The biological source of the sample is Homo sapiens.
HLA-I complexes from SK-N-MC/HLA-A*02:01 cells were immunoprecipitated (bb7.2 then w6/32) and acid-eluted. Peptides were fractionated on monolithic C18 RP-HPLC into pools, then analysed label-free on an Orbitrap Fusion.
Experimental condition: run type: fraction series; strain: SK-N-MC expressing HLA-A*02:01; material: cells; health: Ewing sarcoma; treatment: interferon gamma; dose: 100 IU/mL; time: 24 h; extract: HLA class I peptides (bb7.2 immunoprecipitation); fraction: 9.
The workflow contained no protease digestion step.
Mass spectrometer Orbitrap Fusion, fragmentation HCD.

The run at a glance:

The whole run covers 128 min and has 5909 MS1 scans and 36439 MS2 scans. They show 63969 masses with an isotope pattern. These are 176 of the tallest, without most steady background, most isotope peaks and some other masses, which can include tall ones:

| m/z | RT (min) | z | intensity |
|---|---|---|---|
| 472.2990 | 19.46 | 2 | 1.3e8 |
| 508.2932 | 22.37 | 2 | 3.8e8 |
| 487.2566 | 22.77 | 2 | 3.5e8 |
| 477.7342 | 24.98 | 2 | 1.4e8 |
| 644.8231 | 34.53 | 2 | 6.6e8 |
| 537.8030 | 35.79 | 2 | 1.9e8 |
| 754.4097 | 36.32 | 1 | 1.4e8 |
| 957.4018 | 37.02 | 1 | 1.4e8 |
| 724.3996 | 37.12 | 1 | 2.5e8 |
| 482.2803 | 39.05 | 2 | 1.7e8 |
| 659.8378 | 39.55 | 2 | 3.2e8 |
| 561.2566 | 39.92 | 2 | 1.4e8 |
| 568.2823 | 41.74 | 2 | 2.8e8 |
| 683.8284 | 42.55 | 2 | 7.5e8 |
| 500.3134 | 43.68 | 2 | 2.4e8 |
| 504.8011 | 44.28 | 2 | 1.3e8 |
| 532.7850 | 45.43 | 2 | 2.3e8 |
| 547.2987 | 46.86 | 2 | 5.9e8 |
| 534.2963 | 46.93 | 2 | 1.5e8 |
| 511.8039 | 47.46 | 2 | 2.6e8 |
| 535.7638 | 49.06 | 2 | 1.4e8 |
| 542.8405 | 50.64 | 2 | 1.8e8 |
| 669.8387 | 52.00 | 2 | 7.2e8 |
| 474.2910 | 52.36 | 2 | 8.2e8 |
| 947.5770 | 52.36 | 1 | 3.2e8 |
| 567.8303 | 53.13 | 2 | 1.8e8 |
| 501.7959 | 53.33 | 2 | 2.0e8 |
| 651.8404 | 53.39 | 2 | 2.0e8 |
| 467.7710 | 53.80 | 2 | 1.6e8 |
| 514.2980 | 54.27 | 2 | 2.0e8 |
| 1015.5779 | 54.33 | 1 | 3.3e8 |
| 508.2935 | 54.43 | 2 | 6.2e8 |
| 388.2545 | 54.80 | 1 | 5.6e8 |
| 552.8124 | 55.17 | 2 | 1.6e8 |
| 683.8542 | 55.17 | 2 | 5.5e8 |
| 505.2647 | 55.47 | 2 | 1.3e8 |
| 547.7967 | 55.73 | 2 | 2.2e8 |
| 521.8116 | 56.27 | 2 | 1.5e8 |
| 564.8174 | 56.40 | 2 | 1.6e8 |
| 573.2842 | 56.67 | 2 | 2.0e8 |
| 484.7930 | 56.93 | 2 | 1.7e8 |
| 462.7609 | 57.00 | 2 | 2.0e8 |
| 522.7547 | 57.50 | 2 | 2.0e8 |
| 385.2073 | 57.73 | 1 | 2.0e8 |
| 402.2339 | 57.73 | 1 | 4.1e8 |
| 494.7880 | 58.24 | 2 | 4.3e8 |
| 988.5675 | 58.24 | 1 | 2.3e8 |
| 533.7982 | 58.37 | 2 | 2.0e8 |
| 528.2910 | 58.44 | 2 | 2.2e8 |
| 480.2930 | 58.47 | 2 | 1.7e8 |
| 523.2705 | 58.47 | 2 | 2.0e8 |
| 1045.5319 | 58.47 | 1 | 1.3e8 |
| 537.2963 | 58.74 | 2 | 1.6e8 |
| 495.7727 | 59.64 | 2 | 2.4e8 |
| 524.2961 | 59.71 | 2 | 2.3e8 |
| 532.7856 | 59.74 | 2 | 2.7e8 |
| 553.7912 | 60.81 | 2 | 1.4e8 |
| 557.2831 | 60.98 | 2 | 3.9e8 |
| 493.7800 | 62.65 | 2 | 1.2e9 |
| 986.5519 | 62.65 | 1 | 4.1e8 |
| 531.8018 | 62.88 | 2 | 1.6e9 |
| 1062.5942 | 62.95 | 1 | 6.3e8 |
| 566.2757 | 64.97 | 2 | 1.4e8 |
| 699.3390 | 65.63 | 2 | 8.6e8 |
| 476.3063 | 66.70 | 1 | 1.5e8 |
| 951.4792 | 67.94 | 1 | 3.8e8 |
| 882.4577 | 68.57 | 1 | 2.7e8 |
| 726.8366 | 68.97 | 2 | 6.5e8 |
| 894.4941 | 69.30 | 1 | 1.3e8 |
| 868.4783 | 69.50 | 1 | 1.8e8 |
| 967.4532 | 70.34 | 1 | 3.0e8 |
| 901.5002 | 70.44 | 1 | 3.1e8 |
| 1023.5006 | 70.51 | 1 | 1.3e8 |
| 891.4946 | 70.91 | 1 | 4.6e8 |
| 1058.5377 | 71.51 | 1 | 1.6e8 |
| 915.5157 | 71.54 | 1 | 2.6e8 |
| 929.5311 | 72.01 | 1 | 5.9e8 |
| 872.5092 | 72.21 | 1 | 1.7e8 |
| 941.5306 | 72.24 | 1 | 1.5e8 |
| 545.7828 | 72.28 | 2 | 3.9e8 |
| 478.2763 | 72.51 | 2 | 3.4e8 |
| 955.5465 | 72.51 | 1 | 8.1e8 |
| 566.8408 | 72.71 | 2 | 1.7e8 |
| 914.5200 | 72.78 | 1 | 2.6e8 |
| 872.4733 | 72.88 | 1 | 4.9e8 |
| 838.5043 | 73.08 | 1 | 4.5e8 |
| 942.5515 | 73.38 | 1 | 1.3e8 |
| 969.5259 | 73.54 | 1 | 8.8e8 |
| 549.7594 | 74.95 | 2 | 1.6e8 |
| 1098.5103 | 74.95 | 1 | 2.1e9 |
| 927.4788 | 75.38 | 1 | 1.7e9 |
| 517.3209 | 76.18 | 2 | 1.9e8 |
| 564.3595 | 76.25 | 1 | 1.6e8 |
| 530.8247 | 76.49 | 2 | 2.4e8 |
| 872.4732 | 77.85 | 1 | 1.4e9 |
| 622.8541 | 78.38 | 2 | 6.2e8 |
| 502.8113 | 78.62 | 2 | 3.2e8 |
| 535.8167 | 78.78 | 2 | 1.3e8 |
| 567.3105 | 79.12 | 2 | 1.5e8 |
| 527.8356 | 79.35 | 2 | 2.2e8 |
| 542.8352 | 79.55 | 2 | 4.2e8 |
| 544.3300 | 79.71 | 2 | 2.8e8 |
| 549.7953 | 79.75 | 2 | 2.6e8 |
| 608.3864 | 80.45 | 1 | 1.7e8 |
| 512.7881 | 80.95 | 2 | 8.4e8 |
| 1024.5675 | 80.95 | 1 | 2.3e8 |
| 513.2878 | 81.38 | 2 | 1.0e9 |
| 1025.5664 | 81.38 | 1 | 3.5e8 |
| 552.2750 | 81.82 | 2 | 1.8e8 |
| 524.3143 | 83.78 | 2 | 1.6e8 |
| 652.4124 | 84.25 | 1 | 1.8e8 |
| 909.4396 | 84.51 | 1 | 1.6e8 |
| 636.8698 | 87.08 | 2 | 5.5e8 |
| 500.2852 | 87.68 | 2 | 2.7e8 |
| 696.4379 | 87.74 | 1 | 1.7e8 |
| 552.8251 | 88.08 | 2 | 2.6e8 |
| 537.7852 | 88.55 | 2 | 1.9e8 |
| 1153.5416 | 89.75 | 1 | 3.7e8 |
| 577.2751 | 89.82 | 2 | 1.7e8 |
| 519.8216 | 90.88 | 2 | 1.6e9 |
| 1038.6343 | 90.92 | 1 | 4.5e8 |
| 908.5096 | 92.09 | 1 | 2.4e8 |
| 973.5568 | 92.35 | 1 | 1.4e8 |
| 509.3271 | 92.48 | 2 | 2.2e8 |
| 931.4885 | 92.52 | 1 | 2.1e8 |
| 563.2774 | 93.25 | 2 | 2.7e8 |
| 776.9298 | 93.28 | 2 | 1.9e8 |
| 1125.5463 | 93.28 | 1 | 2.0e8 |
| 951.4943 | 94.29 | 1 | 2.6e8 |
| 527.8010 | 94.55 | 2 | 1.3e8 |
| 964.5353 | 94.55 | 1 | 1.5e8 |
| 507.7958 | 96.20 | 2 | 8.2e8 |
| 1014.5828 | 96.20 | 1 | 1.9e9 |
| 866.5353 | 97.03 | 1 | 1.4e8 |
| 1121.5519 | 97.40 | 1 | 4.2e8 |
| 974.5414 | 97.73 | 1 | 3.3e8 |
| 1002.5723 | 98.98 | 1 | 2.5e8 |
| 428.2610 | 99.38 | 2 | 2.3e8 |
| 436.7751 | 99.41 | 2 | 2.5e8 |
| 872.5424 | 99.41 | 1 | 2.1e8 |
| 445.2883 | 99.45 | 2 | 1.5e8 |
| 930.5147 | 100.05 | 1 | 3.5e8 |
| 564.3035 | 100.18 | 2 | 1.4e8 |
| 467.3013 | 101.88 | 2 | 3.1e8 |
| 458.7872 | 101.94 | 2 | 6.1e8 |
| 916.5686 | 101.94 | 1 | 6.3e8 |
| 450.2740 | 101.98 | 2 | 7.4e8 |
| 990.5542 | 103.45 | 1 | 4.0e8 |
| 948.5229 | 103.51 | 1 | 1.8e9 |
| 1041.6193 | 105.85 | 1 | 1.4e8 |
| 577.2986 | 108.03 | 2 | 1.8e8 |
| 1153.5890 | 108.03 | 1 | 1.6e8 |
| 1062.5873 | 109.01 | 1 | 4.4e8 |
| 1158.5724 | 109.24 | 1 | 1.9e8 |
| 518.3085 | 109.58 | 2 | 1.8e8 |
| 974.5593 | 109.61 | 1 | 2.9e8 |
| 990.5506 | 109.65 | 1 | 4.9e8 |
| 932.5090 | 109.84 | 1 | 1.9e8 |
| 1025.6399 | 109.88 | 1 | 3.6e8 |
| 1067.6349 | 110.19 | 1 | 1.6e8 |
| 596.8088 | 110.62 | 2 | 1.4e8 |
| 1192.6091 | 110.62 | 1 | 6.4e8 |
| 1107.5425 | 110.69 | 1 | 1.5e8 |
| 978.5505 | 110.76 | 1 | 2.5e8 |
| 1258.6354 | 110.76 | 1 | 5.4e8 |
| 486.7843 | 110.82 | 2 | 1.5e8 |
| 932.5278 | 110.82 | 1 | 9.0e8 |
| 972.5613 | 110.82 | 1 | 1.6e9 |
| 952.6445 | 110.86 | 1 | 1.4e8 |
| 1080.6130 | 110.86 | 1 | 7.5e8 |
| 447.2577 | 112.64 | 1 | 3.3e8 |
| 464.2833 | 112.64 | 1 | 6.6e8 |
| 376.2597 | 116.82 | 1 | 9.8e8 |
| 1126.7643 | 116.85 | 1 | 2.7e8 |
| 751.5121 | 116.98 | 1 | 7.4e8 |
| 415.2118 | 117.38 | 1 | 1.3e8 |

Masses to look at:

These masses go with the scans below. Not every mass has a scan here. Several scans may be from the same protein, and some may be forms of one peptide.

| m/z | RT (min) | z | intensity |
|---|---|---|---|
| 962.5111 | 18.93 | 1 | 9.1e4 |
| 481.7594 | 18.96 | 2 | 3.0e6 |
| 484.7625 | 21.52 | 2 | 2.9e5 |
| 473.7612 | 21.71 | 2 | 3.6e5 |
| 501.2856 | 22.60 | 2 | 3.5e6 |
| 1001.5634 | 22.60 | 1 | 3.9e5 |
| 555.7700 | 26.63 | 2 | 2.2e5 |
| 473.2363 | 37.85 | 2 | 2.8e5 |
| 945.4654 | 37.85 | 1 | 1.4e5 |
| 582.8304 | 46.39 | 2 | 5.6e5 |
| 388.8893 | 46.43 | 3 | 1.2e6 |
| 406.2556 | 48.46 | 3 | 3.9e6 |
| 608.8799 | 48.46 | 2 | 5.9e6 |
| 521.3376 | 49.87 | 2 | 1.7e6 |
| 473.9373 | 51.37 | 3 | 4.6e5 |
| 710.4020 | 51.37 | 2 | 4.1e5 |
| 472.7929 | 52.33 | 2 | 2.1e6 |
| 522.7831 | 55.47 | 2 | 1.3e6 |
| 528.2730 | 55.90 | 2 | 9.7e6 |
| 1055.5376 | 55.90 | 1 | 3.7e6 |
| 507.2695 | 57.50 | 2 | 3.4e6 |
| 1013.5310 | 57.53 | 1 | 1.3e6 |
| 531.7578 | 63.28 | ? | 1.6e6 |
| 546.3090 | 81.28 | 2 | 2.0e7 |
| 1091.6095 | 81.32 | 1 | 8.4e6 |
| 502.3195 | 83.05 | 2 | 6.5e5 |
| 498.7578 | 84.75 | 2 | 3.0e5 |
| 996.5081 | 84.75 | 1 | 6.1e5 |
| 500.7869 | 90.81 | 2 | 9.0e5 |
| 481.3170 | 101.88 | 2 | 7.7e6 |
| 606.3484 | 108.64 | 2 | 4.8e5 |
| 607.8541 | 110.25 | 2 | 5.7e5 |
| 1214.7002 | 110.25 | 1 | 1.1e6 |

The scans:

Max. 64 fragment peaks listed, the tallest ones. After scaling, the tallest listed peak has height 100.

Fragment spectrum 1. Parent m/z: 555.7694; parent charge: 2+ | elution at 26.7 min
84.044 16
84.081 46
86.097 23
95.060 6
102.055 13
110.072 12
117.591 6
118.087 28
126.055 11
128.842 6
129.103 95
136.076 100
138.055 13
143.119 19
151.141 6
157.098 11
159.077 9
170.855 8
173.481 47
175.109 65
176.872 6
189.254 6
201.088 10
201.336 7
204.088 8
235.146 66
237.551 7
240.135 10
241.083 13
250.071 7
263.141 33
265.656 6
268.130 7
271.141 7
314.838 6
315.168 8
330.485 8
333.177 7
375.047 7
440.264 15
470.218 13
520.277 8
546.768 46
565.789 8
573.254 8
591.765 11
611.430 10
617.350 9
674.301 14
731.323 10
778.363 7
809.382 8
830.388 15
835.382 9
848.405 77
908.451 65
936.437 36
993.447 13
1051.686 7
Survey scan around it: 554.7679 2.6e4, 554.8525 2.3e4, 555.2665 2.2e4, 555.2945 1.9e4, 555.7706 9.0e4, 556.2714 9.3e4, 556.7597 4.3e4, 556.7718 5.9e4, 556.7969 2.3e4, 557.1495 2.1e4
Fragment matches:
118.09 y1
175.11 y2
333.18 y4
848.41 y8
263.14 b2
520.28 b4
778.36 b6
835.38 b7
936.44 b8
993.45 b9
157.10 y2-H2O
315.17 y4-H2O
573.25 y6-H2O
830.39 y8-H2O
235.15 a2
546.77 precursor-H2O++
159.08 internal-GT
84.04 Imm-E-H2O
84.08 Imm-K-NH3
102.06 Imm-E
136.08 Imm-Y
Potential peptides:
  YVKEEEGTGV, probability 0.95

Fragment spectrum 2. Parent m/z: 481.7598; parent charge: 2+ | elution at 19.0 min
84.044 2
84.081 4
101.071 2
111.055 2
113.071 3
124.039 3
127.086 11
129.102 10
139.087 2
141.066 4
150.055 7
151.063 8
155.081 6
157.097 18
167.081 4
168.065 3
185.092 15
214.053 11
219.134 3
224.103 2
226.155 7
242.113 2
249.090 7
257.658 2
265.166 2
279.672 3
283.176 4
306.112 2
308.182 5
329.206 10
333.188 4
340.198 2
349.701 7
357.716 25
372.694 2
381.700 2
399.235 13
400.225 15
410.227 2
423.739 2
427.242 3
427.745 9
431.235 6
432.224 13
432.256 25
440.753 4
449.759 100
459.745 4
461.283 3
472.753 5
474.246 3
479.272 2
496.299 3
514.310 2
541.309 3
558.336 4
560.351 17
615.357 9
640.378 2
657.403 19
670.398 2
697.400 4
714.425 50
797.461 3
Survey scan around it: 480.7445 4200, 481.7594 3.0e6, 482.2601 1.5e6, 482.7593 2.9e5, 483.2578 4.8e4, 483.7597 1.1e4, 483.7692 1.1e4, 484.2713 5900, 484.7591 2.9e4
Fragment matches:
219.13 y2
432.26 y4
560.35 y5
657.40 y6
329.21 y6++
714.43 y7
357.72 y7++
431.24 y8++
249.09 b2
306.11 b3
372.69 b7++
640.38 y6-NH3
697.40 y7-NH3
797.46 y8-CH4SO
399.24 y8-CH4SO++
185.09 b2-CH4SO
242.11 b3-CH4SO
449.76 precursor-CH4SO++
472.75 precursor-H2O++
283.18 internal-GPK
340.20 internal-GPKG
84.08 Imm-K-NH3
Potential peptides:
  TM[+15.9949]GPKGRTV, probability 0.99

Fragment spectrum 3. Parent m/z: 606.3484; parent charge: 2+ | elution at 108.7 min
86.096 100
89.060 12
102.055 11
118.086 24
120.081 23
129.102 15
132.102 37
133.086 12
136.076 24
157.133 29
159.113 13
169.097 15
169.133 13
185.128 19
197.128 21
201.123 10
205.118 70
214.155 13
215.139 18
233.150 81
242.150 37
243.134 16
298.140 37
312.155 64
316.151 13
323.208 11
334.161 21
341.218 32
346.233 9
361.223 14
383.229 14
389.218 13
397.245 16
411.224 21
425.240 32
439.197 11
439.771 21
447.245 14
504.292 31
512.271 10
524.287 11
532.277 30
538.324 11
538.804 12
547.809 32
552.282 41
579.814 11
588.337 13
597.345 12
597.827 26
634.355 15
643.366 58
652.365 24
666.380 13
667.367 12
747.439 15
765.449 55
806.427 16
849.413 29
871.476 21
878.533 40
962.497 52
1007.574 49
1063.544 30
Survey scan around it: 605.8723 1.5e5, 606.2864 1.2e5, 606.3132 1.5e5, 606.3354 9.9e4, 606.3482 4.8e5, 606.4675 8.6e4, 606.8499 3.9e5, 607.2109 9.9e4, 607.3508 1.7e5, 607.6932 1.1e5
Fragment matches:
118.09 y1
205.12 y2
334.16 y3
447.25 y4
871.48 y8
242.15 b2
341.22 b3
652.37 b6
765.45 b7
878.53 b8
1007.57 b9
316.15 y3-H2O
323.21 b3-H2O
634.36 b6-H2O
747.44 b7-H2O
214.16 a2
597.35 precursor-H2O++
312.16 internal-PVD
411.22 internal-VPVD
425.24 internal-PVDI
538.32 internal-PVDII
667.37 internal-PVDIIE
86.10 Imm-L/I
102.06 Imm-E
Potential peptides:
  QLVPVDIIESV, probability 0.99

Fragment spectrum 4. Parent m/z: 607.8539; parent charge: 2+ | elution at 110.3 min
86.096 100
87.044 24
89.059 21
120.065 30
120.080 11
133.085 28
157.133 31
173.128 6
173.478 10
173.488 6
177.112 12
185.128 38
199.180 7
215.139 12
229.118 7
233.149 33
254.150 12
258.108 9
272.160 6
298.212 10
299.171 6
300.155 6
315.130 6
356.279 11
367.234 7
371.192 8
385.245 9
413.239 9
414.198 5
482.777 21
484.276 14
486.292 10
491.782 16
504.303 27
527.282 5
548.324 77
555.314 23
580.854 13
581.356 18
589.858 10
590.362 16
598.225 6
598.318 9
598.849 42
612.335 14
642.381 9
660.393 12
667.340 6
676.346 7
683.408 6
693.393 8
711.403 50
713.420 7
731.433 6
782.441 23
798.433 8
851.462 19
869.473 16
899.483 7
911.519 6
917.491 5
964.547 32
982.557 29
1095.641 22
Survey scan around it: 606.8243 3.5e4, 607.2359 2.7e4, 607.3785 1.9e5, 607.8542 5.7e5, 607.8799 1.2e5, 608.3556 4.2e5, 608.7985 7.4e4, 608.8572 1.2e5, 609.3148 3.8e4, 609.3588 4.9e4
Fragment matches:
120.07 y1
233.15 y2
504.30 y5
660.39 y7
731.43 y8
917.49 y10
185.13 b2
298.21 b3
413.24 b4
484.28 b5
555.31 b6
612.34 b7
711.40 b8
782.44 b9
869.47 b10
982.56 b11
1095.64 b12
215.14 y2-H2O
486.29 y5-H2O
642.38 y7-H2O
713.42 y8-H2O
899.48 y10-H2O
693.39 b8-H2O
851.46 b10-H2O
964.55 b11-H2O
157.13 a2
385.25 a4
683.41 a8
598.85 precursor-H2O++
229.12 internal-LD
254.15 internal-ASL-H2O
258.11 internal-DAA
272.16 internal-ASL
299.17 internal-AAGV
300.16 internal-LDA
315.13 internal-DAAG
371.19 internal-LDAA
86.10 Imm-L/I
Potential peptides:
  ALLDAAGVASLLT, probability 0.99

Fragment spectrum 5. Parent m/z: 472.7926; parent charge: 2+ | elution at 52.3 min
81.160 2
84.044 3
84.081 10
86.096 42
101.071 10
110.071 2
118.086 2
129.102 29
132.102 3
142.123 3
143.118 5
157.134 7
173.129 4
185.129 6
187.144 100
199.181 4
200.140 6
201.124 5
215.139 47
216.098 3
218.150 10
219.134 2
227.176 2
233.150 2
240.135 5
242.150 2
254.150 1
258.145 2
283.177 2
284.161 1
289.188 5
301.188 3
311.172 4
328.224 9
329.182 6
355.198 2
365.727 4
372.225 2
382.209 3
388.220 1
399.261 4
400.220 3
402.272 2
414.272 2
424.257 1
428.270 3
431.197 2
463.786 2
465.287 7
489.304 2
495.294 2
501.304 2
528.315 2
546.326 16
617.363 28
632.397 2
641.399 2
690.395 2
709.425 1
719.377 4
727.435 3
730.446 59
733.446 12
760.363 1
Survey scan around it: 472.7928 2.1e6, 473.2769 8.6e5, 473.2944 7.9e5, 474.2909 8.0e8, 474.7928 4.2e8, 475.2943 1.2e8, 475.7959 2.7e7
Fragment matches:
218.15 y2
289.19 y3
402.27 y4
489.30 y5
546.33 y6
617.36 y7
730.45 y8
365.73 y8++
215.14 b2
328.22 b3
399.26 b4
727.44 b8
428.27 b9++
200.14 y2-H2O
201.12 y2-NH3
528.32 y6-H2O
709.43 b8-H2O
187.14 a2
463.79 precursor-H2O++
157.13 internal-LA-CO
185.13 internal-LA
199.18 internal-LL-CO
216.10 internal-AGS
227.18 internal-LL
240.14 internal-GSL-H2O
242.15 internal-LAG
258.15 internal-GSL
329.18 internal-LAGS
84.08 Imm-K-NH3
86.10 Imm-L/I
Potential peptides:
  TLLAGSLAKA, probability 0.99

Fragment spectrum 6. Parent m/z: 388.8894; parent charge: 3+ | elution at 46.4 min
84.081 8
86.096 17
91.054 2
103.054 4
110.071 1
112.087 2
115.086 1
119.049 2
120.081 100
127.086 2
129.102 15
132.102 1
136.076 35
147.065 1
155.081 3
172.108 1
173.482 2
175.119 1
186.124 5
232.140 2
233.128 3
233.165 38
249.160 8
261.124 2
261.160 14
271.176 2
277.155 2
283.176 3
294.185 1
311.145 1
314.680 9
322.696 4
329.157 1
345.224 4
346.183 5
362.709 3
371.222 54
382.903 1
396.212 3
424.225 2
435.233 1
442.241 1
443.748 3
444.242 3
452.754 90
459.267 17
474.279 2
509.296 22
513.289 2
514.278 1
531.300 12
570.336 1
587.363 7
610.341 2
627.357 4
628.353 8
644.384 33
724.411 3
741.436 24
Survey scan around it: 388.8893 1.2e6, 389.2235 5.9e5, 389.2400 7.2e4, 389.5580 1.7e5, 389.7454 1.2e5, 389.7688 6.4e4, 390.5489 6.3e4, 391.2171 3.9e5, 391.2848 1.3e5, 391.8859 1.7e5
Fragment matches:
132.10 y1
345.22 y3
459.27 y4
587.36 y5
294.19 y5++
644.38 y6
322.70 y6++
741.44 y7
371.22 y7++
452.75 y8++
509.30 y9++
261.16 b2
424.23 b3
271.18 y2-NH3
442.24 y4-NH3
570.34 y5-NH3
627.36 y6-NH3
724.41 y7-NH3
362.71 y7-NH3++
444.24 y8-NH3++
233.17 a2
127.09 internal-PG-CO
155.08 internal-PG
186.12 internal-GK
233.13 internal-YP-CO
249.16 internal-LY-CO
261.12 internal-YP
277.16 internal-LY
283.18 internal-PGK
610.34 internal-PGKNGR
84.08 Imm-K-NH3
86.10 Imm-L/I
112.09 Imm-R-NH3
120.08 Imm-F
136.08 Imm-Y
Potential peptides:
  FLYPGKNGRL, probability 0.99

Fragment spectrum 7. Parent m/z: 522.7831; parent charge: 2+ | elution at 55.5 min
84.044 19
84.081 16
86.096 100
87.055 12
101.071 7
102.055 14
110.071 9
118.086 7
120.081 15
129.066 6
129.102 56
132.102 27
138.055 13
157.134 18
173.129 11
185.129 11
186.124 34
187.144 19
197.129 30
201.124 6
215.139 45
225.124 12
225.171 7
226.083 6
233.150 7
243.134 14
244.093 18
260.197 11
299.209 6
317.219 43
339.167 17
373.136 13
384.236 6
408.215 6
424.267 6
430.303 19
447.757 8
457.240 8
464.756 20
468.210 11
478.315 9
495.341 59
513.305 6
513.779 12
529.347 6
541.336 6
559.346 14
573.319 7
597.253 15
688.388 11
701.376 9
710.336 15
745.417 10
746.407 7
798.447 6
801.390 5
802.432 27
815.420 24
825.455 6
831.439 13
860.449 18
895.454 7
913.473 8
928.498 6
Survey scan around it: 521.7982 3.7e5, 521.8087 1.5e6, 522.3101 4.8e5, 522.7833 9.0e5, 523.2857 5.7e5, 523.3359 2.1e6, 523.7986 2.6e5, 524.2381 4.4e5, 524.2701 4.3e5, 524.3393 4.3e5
Fragment matches:
132.10 y1
260.20 y2
317.22 y3
430.30 y4
559.35 y5
688.39 y6
802.43 y7
243.13 b2
457.24 b8++
299.21 y3-H2O
541.34 y5-H2O
225.12 b2-H2O
339.17 b3-H2O
468.21 b4-H2O
597.25 b5-H2O
710.34 b6-H2O
895.45 b8-H2O
102.06 a1
215.14 a2
513.78 precursor-H2O++
186.12 internal-GK
226.08 internal-NE-H2O
244.09 internal-NE
373.14 internal-NEE
84.04 Imm-E-H2O
84.08 Imm-K-NH3
86.10 Imm-L/I
87.06 Imm-N
Potential peptides:
  ELNEEIGKL, probability 0.99

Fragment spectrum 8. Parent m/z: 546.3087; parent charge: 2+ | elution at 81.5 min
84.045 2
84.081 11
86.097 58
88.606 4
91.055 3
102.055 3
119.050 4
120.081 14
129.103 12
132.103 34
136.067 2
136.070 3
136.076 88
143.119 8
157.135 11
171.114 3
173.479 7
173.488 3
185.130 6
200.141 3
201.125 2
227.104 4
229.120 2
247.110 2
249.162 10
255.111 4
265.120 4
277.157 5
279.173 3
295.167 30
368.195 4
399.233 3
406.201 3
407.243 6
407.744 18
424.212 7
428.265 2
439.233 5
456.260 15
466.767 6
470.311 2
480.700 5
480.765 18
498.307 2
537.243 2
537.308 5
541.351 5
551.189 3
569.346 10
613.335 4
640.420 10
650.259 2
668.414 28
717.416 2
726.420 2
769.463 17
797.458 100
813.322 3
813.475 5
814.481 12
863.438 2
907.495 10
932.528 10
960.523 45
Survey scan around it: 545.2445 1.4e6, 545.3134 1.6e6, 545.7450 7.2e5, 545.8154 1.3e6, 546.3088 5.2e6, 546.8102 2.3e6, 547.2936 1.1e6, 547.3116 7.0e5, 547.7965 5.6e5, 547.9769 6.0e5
Fragment matches:
132.10 y1
295.17 y2
424.21 y3
907.50 y7
185.13 b2
456.26 b4
569.35 b5
668.41 b6
797.46 b7
399.23 b7++
960.52 b8
480.77 b8++
277.16 y2-H2O
406.20 y3-H2O
439.23 b4-NH3
157.14 a2
428.27 a4
541.35 a5
640.42 a6
769.46 a7
932.53 a8
537.31 precursor-H2O++
201.13 internal-LD-CO
229.12 internal-LD
498.31 internal-LDRI
84.05 Imm-E-H2O
86.10 Imm-L/I
102.06 Imm-E
136.08 Imm-Y
Potential peptides:
  ALDRIVEYL, probability 0.99

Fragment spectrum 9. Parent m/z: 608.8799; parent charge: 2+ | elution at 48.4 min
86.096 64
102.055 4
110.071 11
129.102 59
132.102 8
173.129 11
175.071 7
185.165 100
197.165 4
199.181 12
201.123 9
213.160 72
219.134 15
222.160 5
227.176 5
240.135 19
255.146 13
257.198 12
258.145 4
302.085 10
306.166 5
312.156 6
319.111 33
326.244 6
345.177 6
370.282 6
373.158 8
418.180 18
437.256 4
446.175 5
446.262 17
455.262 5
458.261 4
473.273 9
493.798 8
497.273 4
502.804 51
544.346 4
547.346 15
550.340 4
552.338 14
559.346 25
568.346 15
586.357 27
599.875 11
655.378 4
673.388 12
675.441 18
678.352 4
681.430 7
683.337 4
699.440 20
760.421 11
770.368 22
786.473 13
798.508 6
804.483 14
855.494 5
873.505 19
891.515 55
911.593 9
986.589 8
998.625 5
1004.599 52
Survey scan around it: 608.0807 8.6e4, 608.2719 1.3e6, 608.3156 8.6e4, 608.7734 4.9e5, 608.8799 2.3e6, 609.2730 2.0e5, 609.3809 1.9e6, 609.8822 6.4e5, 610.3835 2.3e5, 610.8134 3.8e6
Fragment matches:
132.10 y1
219.13 y2
306.17 y3
547.35 y5
675.44 y6
804.48 y7
891.52 y8
446.26 y8++
1004.60 y9
502.80 y9++
559.35 y10++
213.16 b2
326.24 b3
798.51 b7
911.59 b8
998.63 b9
201.12 y2-H2O
786.47 y7-H2O
873.51 y8-H2O
437.26 y8-H2O++
986.59 y9-H2O
493.80 y9-H2O++
550.34 y10-H2O++
185.17 a2
599.88 precursor-H2O++
175.07 internal-SS
199.18 internal-LL-CO
227.18 internal-LL
240.14 internal-EK-H2O
257.20 internal-KK
258.15 internal-EK
345.18 internal-SEK
370.28 internal-KKI
458.26 internal-LSEK
473.27 internal-SEKK
86.10 Imm-L/I
102.06 Imm-E
Potential peptides:
  VLLSEKKISSI, probability 0.99

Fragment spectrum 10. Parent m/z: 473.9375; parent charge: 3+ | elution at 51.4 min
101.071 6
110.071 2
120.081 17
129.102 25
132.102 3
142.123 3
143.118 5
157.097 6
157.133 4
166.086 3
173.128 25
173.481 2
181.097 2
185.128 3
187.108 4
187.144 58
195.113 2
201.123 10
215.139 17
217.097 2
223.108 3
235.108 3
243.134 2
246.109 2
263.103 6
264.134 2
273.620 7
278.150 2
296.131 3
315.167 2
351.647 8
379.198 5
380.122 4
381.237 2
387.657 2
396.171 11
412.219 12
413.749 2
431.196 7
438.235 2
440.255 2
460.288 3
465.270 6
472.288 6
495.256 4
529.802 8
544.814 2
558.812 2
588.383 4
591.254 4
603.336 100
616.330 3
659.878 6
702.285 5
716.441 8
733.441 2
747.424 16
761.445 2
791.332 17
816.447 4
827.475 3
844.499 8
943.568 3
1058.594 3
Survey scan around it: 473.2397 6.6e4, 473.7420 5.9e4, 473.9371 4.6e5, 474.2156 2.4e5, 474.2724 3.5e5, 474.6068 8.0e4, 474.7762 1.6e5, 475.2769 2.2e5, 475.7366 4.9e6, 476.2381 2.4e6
Fragment matches:
460.29 y4
588.38 y5
716.44 y6
844.50 y7
943.57 y8
472.29 y8++
1058.59 y9
529.80 y9++
603.34 y10++
659.88 y11++
440.26 y11+++
215.14 b2
558.81 b9++
185.13 y2-H2O
827.48 y7-NH3
413.75 y7-H2O++
187.14 a2
235.11 internal-FD-CO
263.10 internal-FD
101.07 Imm-Q
120.08 Imm-F
Potential peptides:
  TLFDVQQKRTLA, probability 0.99

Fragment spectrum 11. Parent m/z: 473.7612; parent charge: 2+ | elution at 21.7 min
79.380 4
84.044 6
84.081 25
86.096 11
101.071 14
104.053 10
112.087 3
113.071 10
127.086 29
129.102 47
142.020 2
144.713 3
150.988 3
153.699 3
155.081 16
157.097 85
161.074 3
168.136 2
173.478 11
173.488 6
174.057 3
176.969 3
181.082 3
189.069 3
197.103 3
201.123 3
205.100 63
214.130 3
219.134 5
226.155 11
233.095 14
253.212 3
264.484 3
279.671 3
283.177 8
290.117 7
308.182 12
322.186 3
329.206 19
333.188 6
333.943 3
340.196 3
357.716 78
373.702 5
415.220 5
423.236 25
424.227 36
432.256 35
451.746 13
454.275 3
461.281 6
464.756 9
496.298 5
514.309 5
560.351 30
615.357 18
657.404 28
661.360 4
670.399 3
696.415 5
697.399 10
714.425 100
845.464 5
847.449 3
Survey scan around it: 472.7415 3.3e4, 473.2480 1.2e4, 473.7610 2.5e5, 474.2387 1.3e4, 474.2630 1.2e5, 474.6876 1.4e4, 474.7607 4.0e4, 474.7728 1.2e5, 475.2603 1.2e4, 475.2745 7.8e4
Against scan 2, this peptide measures about 16.00 Da lighter. Recurring here: scan 2's y2, y4, y5, y6, y6++, y7 and y7++. Moved by the same mass, divided by the ion's charge: that scan's b2 to 233.10, b3 to 290.12, y8++ to 423.24.
Fragment matches:
219.13 y2
432.26 y4
560.35 y5
657.40 y6
329.21 y6++
714.43 y7
357.72 y7++
845.46 y8
423.24 y8++
233.10 b2
290.12 b3
415.22 b8++
201.12 y2-H2O
696.42 y7-H2O
697.40 y7-NH3
205.10 a2
464.76 precursor-H2O++
127.09 internal-GP-CO
155.08 internal-GP
161.07 internal-MG-CO
189.07 internal-MG
214.13 internal-GR
226.16 internal-PK
283.18 internal-GPK
340.20 internal-GPKG
84.08 Imm-K-NH3
104.05 Imm-M
112.09 Imm-R-NH3
Potential peptides:
  TMGPKGRTV, probability 0.99

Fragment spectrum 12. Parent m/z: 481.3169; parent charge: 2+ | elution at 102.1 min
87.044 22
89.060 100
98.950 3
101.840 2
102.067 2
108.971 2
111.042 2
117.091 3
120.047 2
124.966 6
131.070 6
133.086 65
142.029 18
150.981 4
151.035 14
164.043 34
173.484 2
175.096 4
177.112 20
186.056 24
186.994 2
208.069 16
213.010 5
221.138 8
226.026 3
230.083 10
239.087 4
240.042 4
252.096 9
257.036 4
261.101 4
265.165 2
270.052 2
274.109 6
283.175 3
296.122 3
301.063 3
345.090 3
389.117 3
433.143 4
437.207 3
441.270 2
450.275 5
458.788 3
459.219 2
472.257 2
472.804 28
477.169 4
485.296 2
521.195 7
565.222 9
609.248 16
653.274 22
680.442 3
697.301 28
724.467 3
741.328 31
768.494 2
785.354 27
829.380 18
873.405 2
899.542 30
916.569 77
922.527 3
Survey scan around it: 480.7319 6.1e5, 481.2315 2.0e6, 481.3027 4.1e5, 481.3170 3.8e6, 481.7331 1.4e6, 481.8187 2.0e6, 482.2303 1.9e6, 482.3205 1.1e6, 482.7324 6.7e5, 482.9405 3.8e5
Fragment matches: no ion series assigned
Potential peptides: unknown

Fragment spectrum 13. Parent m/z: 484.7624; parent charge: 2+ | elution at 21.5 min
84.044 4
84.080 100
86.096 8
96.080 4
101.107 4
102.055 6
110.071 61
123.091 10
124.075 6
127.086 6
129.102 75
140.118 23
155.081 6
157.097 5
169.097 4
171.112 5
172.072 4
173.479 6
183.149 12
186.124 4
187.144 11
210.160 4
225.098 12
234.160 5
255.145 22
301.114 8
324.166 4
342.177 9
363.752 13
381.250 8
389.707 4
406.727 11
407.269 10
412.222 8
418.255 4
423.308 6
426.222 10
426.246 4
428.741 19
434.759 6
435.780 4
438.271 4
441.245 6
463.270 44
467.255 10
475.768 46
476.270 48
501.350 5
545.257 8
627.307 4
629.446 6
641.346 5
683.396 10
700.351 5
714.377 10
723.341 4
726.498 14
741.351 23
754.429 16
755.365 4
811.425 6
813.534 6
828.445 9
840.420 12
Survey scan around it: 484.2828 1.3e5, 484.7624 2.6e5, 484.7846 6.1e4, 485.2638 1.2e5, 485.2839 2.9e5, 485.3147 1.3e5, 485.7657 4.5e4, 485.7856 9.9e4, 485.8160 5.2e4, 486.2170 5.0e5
Fragment matches:
255.15 y2
342.18 y3
441.25 y4
627.31 y6
741.35 y7
840.42 y8
714.38 b7
426.22 b8++
324.17 y3-H2O
723.34 y7-H2O
210.16 b2-H2O
101.11 a1
301.11 internal-NGE
84.04 Imm-E-H2O
84.08 Imm-K-NH3
102.06 Imm-E
110.07 Imm-H
Potential peptides:
  KVNGEVSHV, probability 0.99

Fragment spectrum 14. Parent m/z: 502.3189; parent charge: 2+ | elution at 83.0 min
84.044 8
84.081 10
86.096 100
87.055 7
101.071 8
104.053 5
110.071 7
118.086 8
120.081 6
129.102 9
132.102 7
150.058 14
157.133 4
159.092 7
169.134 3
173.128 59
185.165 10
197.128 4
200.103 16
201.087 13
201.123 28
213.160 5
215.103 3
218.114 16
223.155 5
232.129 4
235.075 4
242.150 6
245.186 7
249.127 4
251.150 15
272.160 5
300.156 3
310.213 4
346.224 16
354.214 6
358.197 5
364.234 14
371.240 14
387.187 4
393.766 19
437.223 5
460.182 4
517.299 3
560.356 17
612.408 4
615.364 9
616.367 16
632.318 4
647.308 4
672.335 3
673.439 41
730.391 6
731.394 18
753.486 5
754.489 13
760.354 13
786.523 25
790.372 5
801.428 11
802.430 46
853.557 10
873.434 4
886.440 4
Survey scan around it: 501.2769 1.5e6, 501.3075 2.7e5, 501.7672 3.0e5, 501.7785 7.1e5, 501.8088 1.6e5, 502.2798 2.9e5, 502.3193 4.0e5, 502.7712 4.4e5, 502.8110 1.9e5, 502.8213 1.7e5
Fragment matches:
218.11 y2
753.49 y7
251.15 b2
364.23 b3
560.36 b5
673.44 b6
786.52 b7
393.77 b7++
200.10 y2-H2O
201.09 y2-NH3
346.22 b3-H2O
223.16 a2
310.21 internal-LPV
84.04 Imm-Q-NH3
86.10 Imm-L/I
101.07 Imm-Q
110.07 Imm-H
Potential peptides:
  HLLPVLIQA, probability 0.99

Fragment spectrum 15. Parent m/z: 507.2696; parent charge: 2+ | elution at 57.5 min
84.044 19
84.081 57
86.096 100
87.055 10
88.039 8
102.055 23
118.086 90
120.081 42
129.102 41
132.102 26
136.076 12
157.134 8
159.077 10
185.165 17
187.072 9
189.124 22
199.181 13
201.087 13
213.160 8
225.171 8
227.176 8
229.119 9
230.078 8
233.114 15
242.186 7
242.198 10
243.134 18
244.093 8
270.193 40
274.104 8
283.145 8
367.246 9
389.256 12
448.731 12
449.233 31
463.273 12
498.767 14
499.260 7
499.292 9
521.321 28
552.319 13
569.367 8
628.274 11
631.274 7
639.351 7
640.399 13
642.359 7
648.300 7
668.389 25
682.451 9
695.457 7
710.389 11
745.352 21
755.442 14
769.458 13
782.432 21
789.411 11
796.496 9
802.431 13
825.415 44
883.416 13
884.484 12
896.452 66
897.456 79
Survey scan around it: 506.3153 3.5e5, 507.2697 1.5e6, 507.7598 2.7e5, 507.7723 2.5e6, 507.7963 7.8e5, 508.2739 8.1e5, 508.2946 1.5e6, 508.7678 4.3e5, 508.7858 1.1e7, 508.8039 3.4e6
Fragment matches:
118.09 y1
189.12 y2
242.19 b2
389.26 b3
552.32 b4
639.35 b5
710.39 b6
825.42 b7
896.45 b8
448.73 b8++
274.10 internal-SAD
84.08 Imm-K-NH3
86.10 Imm-L/I
88.04 Imm-D
120.08 Imm-F
136.08 Imm-Y
Potential peptides:
  KLFYSADAV, probability 0.99
Likely interfering peptide: RLPPGFNDV, charge 2, m/z 507.77; its peaks: y2 233.11, b2 270.19, b3 367.25, b5 521.32, y6 648.30, b6 668.39, y7 745.35, b7 782.43, b8 897.46

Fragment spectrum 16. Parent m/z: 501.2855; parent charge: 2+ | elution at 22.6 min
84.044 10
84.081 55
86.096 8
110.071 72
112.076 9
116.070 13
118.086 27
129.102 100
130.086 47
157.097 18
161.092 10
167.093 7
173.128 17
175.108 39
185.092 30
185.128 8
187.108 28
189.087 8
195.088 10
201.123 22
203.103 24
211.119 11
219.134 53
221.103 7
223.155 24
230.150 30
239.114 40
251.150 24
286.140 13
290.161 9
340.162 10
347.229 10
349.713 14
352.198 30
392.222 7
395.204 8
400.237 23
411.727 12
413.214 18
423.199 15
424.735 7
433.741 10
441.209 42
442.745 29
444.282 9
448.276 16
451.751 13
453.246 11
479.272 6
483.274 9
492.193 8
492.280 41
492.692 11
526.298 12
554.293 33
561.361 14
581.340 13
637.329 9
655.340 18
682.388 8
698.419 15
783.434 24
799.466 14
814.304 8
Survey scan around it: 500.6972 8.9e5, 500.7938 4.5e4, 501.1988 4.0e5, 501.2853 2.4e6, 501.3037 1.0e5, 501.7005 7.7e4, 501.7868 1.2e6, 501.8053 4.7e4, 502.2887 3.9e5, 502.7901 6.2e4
Fragment matches:
118.09 y1
219.13 y2
347.23 y3
448.28 y4
561.36 y5
698.42 y6
349.71 y6++
799.47 y7
400.24 y7++
203.10 b2
441.21 b4
554.29 b5
655.34 b6
783.43 b7
392.22 b7++
442.75 b8++
201.12 y2-H2O
185.09 b2-H2O
286.14 b3-H2O
423.20 b4-H2O
637.33 b6-H2O
433.74 b8-H2O++
175.11 a2
413.21 a4
526.30 a5
492.28 precursor-H2O++
211.12 internal-TH-CO
221.10 internal-TH-H2O
223.16 internal-HI-CO
230.15 internal-TK
239.11 internal-TH
251.15 internal-HI
340.16 internal-TTH
352.20 internal-THI
444.28 internal-ITKT
453.25 internal-TTHI
84.08 Imm-K-NH3
86.10 Imm-L/I
110.07 Imm-H
Potential peptides:
  TTTHITKTV, probability 0.99

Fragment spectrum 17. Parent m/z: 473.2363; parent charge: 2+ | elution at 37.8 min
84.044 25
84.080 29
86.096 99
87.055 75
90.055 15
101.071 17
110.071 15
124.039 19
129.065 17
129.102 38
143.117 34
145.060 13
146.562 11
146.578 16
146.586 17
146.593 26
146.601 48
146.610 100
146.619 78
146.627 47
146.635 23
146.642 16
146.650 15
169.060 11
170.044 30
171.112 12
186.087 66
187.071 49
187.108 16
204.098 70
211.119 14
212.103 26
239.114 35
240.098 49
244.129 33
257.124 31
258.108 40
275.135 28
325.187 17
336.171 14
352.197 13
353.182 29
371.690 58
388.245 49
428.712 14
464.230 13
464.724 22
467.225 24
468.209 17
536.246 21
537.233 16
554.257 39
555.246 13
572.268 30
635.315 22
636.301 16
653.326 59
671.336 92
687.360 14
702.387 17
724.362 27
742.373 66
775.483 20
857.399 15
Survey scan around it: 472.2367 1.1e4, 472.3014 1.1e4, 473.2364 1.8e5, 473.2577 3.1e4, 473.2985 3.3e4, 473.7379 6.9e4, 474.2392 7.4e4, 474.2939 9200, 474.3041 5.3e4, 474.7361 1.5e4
Fragment matches:
90.06 y1
204.10 y2
275.14 y3
257.12 b2
572.27 b5
671.34 b6
742.37 b7
186.09 y2-H2O
187.07 y2-NH3
258.11 y3-NH3
239.11 b2-H2O
240.10 b2-NH3
352.20 b3-H2O
353.18 b3-NH3
467.23 b4-H2O
468.21 b4-NH3
554.26 b5-H2O
555.25 b5-NH3
653.33 b6-H2O
724.36 b7-H2O
101.07 a1
464.23 precursor-H2O++
464.72 precursor-NH3++
143.12 internal-VA-CO
171.11 internal-VA
187.11 internal-SV
84.04 Imm-Q-NH3
86.10 Imm-L/I
87.06 Imm-N
Potential peptides:
  QQIDSVANA, probability 0.99

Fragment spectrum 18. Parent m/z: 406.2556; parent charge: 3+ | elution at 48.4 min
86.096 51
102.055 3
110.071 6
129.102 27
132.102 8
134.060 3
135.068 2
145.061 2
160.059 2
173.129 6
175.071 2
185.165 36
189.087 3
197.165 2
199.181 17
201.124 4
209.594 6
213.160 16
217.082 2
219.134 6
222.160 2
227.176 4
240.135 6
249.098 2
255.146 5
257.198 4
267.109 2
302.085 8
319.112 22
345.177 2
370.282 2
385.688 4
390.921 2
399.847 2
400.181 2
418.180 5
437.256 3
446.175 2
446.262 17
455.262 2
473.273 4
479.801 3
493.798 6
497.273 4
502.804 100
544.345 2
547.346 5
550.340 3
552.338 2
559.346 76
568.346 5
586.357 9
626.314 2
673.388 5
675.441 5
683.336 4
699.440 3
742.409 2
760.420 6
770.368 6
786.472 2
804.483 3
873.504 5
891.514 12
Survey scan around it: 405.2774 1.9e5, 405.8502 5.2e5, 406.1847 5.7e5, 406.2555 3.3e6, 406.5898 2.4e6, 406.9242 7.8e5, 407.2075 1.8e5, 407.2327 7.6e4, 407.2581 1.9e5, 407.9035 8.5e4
Same neutral mass as scan 9, in a different charge state and at about the same time. The peaks in common include scan 9's y2, y5, y6, y7, y8, y8++, y9++ and y10++.
Fragment matches:
132.10 y1
219.13 y2
547.35 y5
675.44 y6
804.48 y7
891.51 y8
446.26 y8++
502.80 y9++
559.35 y10++
213.16 b2
201.12 y2-H2O
786.47 y7-H2O
873.50 y8-H2O
437.26 y8-H2O++
493.80 y9-H2O++
550.34 y10-H2O++
185.17 a2
175.07 internal-SS
189.09 internal-SE-CO
199.18 internal-LL-CO
217.08 internal-SE
227.18 internal-LL
257.20 internal-KK
345.18 internal-SEK
370.28 internal-KKI
473.27 internal-SEKK
86.10 Imm-L/I
102.06 Imm-E
Potential peptides:
  VLLSEKKISSI, probability 0.99

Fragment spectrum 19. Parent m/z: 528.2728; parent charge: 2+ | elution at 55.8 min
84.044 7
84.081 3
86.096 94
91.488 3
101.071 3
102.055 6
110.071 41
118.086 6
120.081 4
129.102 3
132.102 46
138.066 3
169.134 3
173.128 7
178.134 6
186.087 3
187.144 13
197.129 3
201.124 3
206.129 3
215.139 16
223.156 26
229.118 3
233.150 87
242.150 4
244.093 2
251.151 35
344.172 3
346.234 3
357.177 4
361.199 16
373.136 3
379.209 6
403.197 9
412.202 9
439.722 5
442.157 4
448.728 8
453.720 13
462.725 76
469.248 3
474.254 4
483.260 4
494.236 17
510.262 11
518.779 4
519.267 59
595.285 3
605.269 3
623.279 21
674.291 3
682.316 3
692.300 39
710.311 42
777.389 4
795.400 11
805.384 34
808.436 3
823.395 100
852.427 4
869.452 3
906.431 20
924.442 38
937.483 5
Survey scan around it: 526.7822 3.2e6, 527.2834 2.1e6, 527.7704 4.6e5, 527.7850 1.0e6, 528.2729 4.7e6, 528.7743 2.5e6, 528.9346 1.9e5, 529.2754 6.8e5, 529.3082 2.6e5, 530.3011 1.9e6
Fragment matches:
132.10 y1
233.15 y2
346.23 y3
251.15 b2
379.21 b3
494.24 b4
623.28 b5
710.31 b6
823.40 b7
412.20 b7++
924.44 b8
462.73 b8++
215.14 y2-H2O
361.20 b3-H2O
605.27 b5-H2O
692.30 b6-H2O
403.20 b7-H2O++
906.43 b8-H2O
453.72 b8-H2O++
223.16 a2
595.29 a5
682.32 a6
795.40 a7
519.27 precursor-H2O++
173.13 internal-SL-CO
201.12 internal-SL
242.15 internal-LQ
244.09 internal-QD
357.18 internal-LQD
373.14 internal-QDE
84.04 Imm-E-H2O
86.10 Imm-L/I
101.07 Imm-Q
102.06 Imm-E
110.07 Imm-H
Potential peptides:
  HLQDESLTL, probability 0.99

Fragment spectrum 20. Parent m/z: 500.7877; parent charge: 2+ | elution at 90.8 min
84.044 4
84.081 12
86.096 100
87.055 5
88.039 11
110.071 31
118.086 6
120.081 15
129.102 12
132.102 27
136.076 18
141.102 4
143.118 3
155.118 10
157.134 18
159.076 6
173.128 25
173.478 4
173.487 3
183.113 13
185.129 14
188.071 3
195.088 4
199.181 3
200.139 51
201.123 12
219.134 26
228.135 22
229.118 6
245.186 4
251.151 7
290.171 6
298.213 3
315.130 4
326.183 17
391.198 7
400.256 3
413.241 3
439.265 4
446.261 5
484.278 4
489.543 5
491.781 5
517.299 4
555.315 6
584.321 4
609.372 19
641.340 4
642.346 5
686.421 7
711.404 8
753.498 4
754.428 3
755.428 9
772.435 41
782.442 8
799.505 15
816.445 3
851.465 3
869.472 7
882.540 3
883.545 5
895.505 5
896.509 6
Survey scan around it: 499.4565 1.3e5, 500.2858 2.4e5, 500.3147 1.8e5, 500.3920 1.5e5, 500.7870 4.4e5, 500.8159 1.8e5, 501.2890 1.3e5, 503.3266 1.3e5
Relative to scan 4, the neutral mass is about 214.13 Da lighter. Recurring here: that scan's b2, b3, b4, b5, b6, b8, b9 and b10. Moved by the same mass: that scan's y5 to 290.17 (y3 here), y7 to 446.26 (y5 here), y8 to 517.30 (y6 here).
Fragment matches:
132.10 y1
219.13 y2
290.17 y3
446.26 y5
517.30 y6
816.45 y9
185.13 b2
298.21 b3
413.24 b4
484.28 b5
555.32 b6
711.40 b8
782.44 b9
869.47 b10
201.12 y2-H2O
851.47 b10-H2O
157.13 a2
491.78 precursor-H2O++
228.14 internal-AGV
315.13 internal-DAAG
86.10 Imm-L/I
88.04 Imm-D
Potential peptides:
  ALLDAAGVASL, probability 0.99

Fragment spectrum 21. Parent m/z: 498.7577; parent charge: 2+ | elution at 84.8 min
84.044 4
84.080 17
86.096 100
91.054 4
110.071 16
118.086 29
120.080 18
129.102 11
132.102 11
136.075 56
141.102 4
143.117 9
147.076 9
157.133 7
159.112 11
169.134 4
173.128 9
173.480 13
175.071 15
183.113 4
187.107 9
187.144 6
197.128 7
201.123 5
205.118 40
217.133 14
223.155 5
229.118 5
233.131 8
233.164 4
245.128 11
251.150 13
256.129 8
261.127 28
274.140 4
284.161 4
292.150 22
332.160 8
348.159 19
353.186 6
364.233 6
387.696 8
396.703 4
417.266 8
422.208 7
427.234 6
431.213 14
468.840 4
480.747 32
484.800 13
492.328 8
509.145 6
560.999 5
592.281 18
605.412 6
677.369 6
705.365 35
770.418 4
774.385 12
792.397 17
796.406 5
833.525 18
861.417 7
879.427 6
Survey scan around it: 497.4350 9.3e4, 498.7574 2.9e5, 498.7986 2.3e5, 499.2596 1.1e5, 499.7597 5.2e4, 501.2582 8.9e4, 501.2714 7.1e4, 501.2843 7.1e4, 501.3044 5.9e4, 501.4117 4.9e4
Fragment matches:
118.09 y1
205.12 y2
292.15 y3
261.13 b2
348.16 b3
592.28 b5
705.37 b6
792.40 b7
879.43 b8
187.11 y2-H2O
274.14 y3-H2O
197.13 b2-CH4SO
284.16 b3-CH4SO
774.39 b7-H2O
861.42 b8-H2O
233.13 a2
677.37 a6
147.08 internal-SS-CO
173.13 internal-LS-CO
175.07 internal-SS
183.11 internal-LS-H2O
201.12 internal-LS
217.13 internal-PF-CO
245.13 internal-PF
332.16 internal-SPF
86.10 Imm-L/I
120.08 Imm-F
Potential peptides:
  M[+15.9949]LSPFISSV, probability 0.99

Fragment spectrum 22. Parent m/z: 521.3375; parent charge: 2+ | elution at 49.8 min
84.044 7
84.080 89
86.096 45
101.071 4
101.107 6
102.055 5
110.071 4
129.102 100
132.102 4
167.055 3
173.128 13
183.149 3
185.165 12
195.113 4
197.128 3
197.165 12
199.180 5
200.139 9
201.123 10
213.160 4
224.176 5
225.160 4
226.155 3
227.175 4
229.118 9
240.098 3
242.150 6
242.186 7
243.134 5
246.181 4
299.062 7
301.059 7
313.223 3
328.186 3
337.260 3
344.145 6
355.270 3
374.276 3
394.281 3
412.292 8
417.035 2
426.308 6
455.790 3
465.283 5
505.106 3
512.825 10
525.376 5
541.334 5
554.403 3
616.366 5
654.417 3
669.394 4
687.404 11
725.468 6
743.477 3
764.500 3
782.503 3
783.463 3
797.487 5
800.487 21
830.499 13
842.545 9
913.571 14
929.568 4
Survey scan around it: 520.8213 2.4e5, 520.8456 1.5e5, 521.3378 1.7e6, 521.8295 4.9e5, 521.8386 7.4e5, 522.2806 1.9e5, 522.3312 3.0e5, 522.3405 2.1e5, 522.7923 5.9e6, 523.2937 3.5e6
Fragment matches:
132.10 y1
616.37 y5
687.40 y6
800.49 y7
913.57 y8
242.19 b2
355.27 b3
426.31 b4
554.40 b5
455.79 b8++
242.15 y2-H2O
243.13 y2-NH3
669.39 y6-H2O
783.46 y7-NH3
224.18 b2-H2O
225.16 b2-NH3
337.26 b3-H2O
764.50 b7-H2O
101.11 a1
512.83 precursor-NH3++
313.22 internal-LAK
412.29 internal-LAKV
84.04 Imm-E-H2O
84.08 Imm-K-NH3
86.10 Imm-L/I
101.07 Imm-Q
102.06 Imm-E
Potential peptides:
  KLLAKVEQL, probability 0.99
Likely interfering peptide: IVDIDIKKV, charge 2, m/z 521.83; its peaks: b2 213.16, y2 246.18, b3 328.19, y3 374.28, y7 830.50, y8 929.57

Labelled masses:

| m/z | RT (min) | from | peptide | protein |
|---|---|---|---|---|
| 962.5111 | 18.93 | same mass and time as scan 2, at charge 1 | TM[+15.9949]GPKGRTV | HSPD1 |
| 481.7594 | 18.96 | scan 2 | TM[+15.9949]GPKGRTV | HSPD1 |
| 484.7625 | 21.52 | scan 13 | KVNGEVSHV | EPB41L2 |
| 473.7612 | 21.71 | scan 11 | TMGPKGRTV | HSPD1 |
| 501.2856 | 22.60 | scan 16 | TTTHITKTV | EPB41L2 (or a close relative) |
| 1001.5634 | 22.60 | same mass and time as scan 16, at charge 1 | TTTHITKTV | EPB41L2 (or a close relative) |
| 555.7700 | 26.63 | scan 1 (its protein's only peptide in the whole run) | YVKEEEGTGV | IARS1 (rests on one peptide) |
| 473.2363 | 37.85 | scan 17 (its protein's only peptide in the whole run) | QQIDSVANA | UQCRC2 (rests on one peptide) |
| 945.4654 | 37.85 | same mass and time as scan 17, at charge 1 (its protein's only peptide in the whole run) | QQIDSVANA | UQCRC2 (rests on one peptide) |
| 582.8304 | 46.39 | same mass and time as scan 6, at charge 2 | FLYPGKNGRL | GTF2H3 |
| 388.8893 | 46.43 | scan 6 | FLYPGKNGRL | GTF2H3 |
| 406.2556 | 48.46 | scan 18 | VLLSEKKISSI | HSPD1 |
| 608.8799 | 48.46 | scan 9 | VLLSEKKISSI | HSPD1 |
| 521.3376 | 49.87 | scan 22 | KLLAKVEQL | LUC7L2 |
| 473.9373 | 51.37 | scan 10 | TLFDVQQKRTLA | COPA |
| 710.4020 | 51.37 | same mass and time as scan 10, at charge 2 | TLFDVQQKRTLA | COPA |
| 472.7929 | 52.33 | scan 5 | TLLAGSLAKA | GTF2H3 |
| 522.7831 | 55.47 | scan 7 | ELNEEIGKL | LUC7L2 (or a close relative) |
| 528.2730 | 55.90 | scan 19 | HLQDESLTL | PARP4 |
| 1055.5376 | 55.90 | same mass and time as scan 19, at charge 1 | HLQDESLTL | PARP4 |
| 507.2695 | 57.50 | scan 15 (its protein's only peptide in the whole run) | KLFYSADAV | PSPHP1 (or a close relative) (rests on one peptide) |
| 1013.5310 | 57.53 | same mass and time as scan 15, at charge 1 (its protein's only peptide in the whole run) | KLFYSADAV | PSPHP1 (or a close relative) (rests on one peptide) |
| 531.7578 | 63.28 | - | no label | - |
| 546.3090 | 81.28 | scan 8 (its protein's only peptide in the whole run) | ALDRIVEYL | LNPK (rests on one peptide) |
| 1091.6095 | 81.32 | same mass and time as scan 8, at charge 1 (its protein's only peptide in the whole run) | ALDRIVEYL | LNPK (rests on one peptide) |
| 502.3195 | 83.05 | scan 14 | HLLPVLIQA | SRP72 |
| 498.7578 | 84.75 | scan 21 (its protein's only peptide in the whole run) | M[+15.9949]LSPFISSV | BABAM2 (rests on one peptide) |
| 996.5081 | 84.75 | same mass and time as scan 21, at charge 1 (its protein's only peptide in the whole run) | M[+15.9949]LSPFISSV | BABAM2 (rests on one peptide) |
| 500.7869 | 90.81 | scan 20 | ALLDAAGVASL | HSPD1 |
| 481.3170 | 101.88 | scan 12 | no label | - |
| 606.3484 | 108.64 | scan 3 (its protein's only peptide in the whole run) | QLVPVDIIESV | ANKIB1 (rests on one peptide) |
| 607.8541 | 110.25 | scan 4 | ALLDAAGVASLLT | HSPD1 |
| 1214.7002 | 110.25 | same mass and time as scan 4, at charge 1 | ALLDAAGVASLLT | HSPD1 |

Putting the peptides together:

- Scans 2, 4, 9, 11, 18 and 20: 4 peptides of 60 kDa heat shock protein, mitochondrial (HSPD1, P10809). These scans cover residues 54-62, 244-254 and 528-540 of its 573 residues.
- Scans 5 and 6: 2 peptides of General transcription factor IIH subunit 3 (GTF2H3, Q13889). These scans cover residues 69-78 and 131-140 of its 308 residues.
- Scans 7 and 22: 2 peptides of Putative RNA-binding protein Luc7-like 2 (LUC7L2, Q9Y383). These scans cover residues 128-143 of its 392 residues. 1 of the peptides could also come from a close relative.
- Scans 13 and 16: 2 peptides of Band 4.1-like protein 2 (EPB41L2, O43491). These scans cover residues 848-856 and 937-945 of its 1005 residues. 1 of the peptides could also come from a close relative.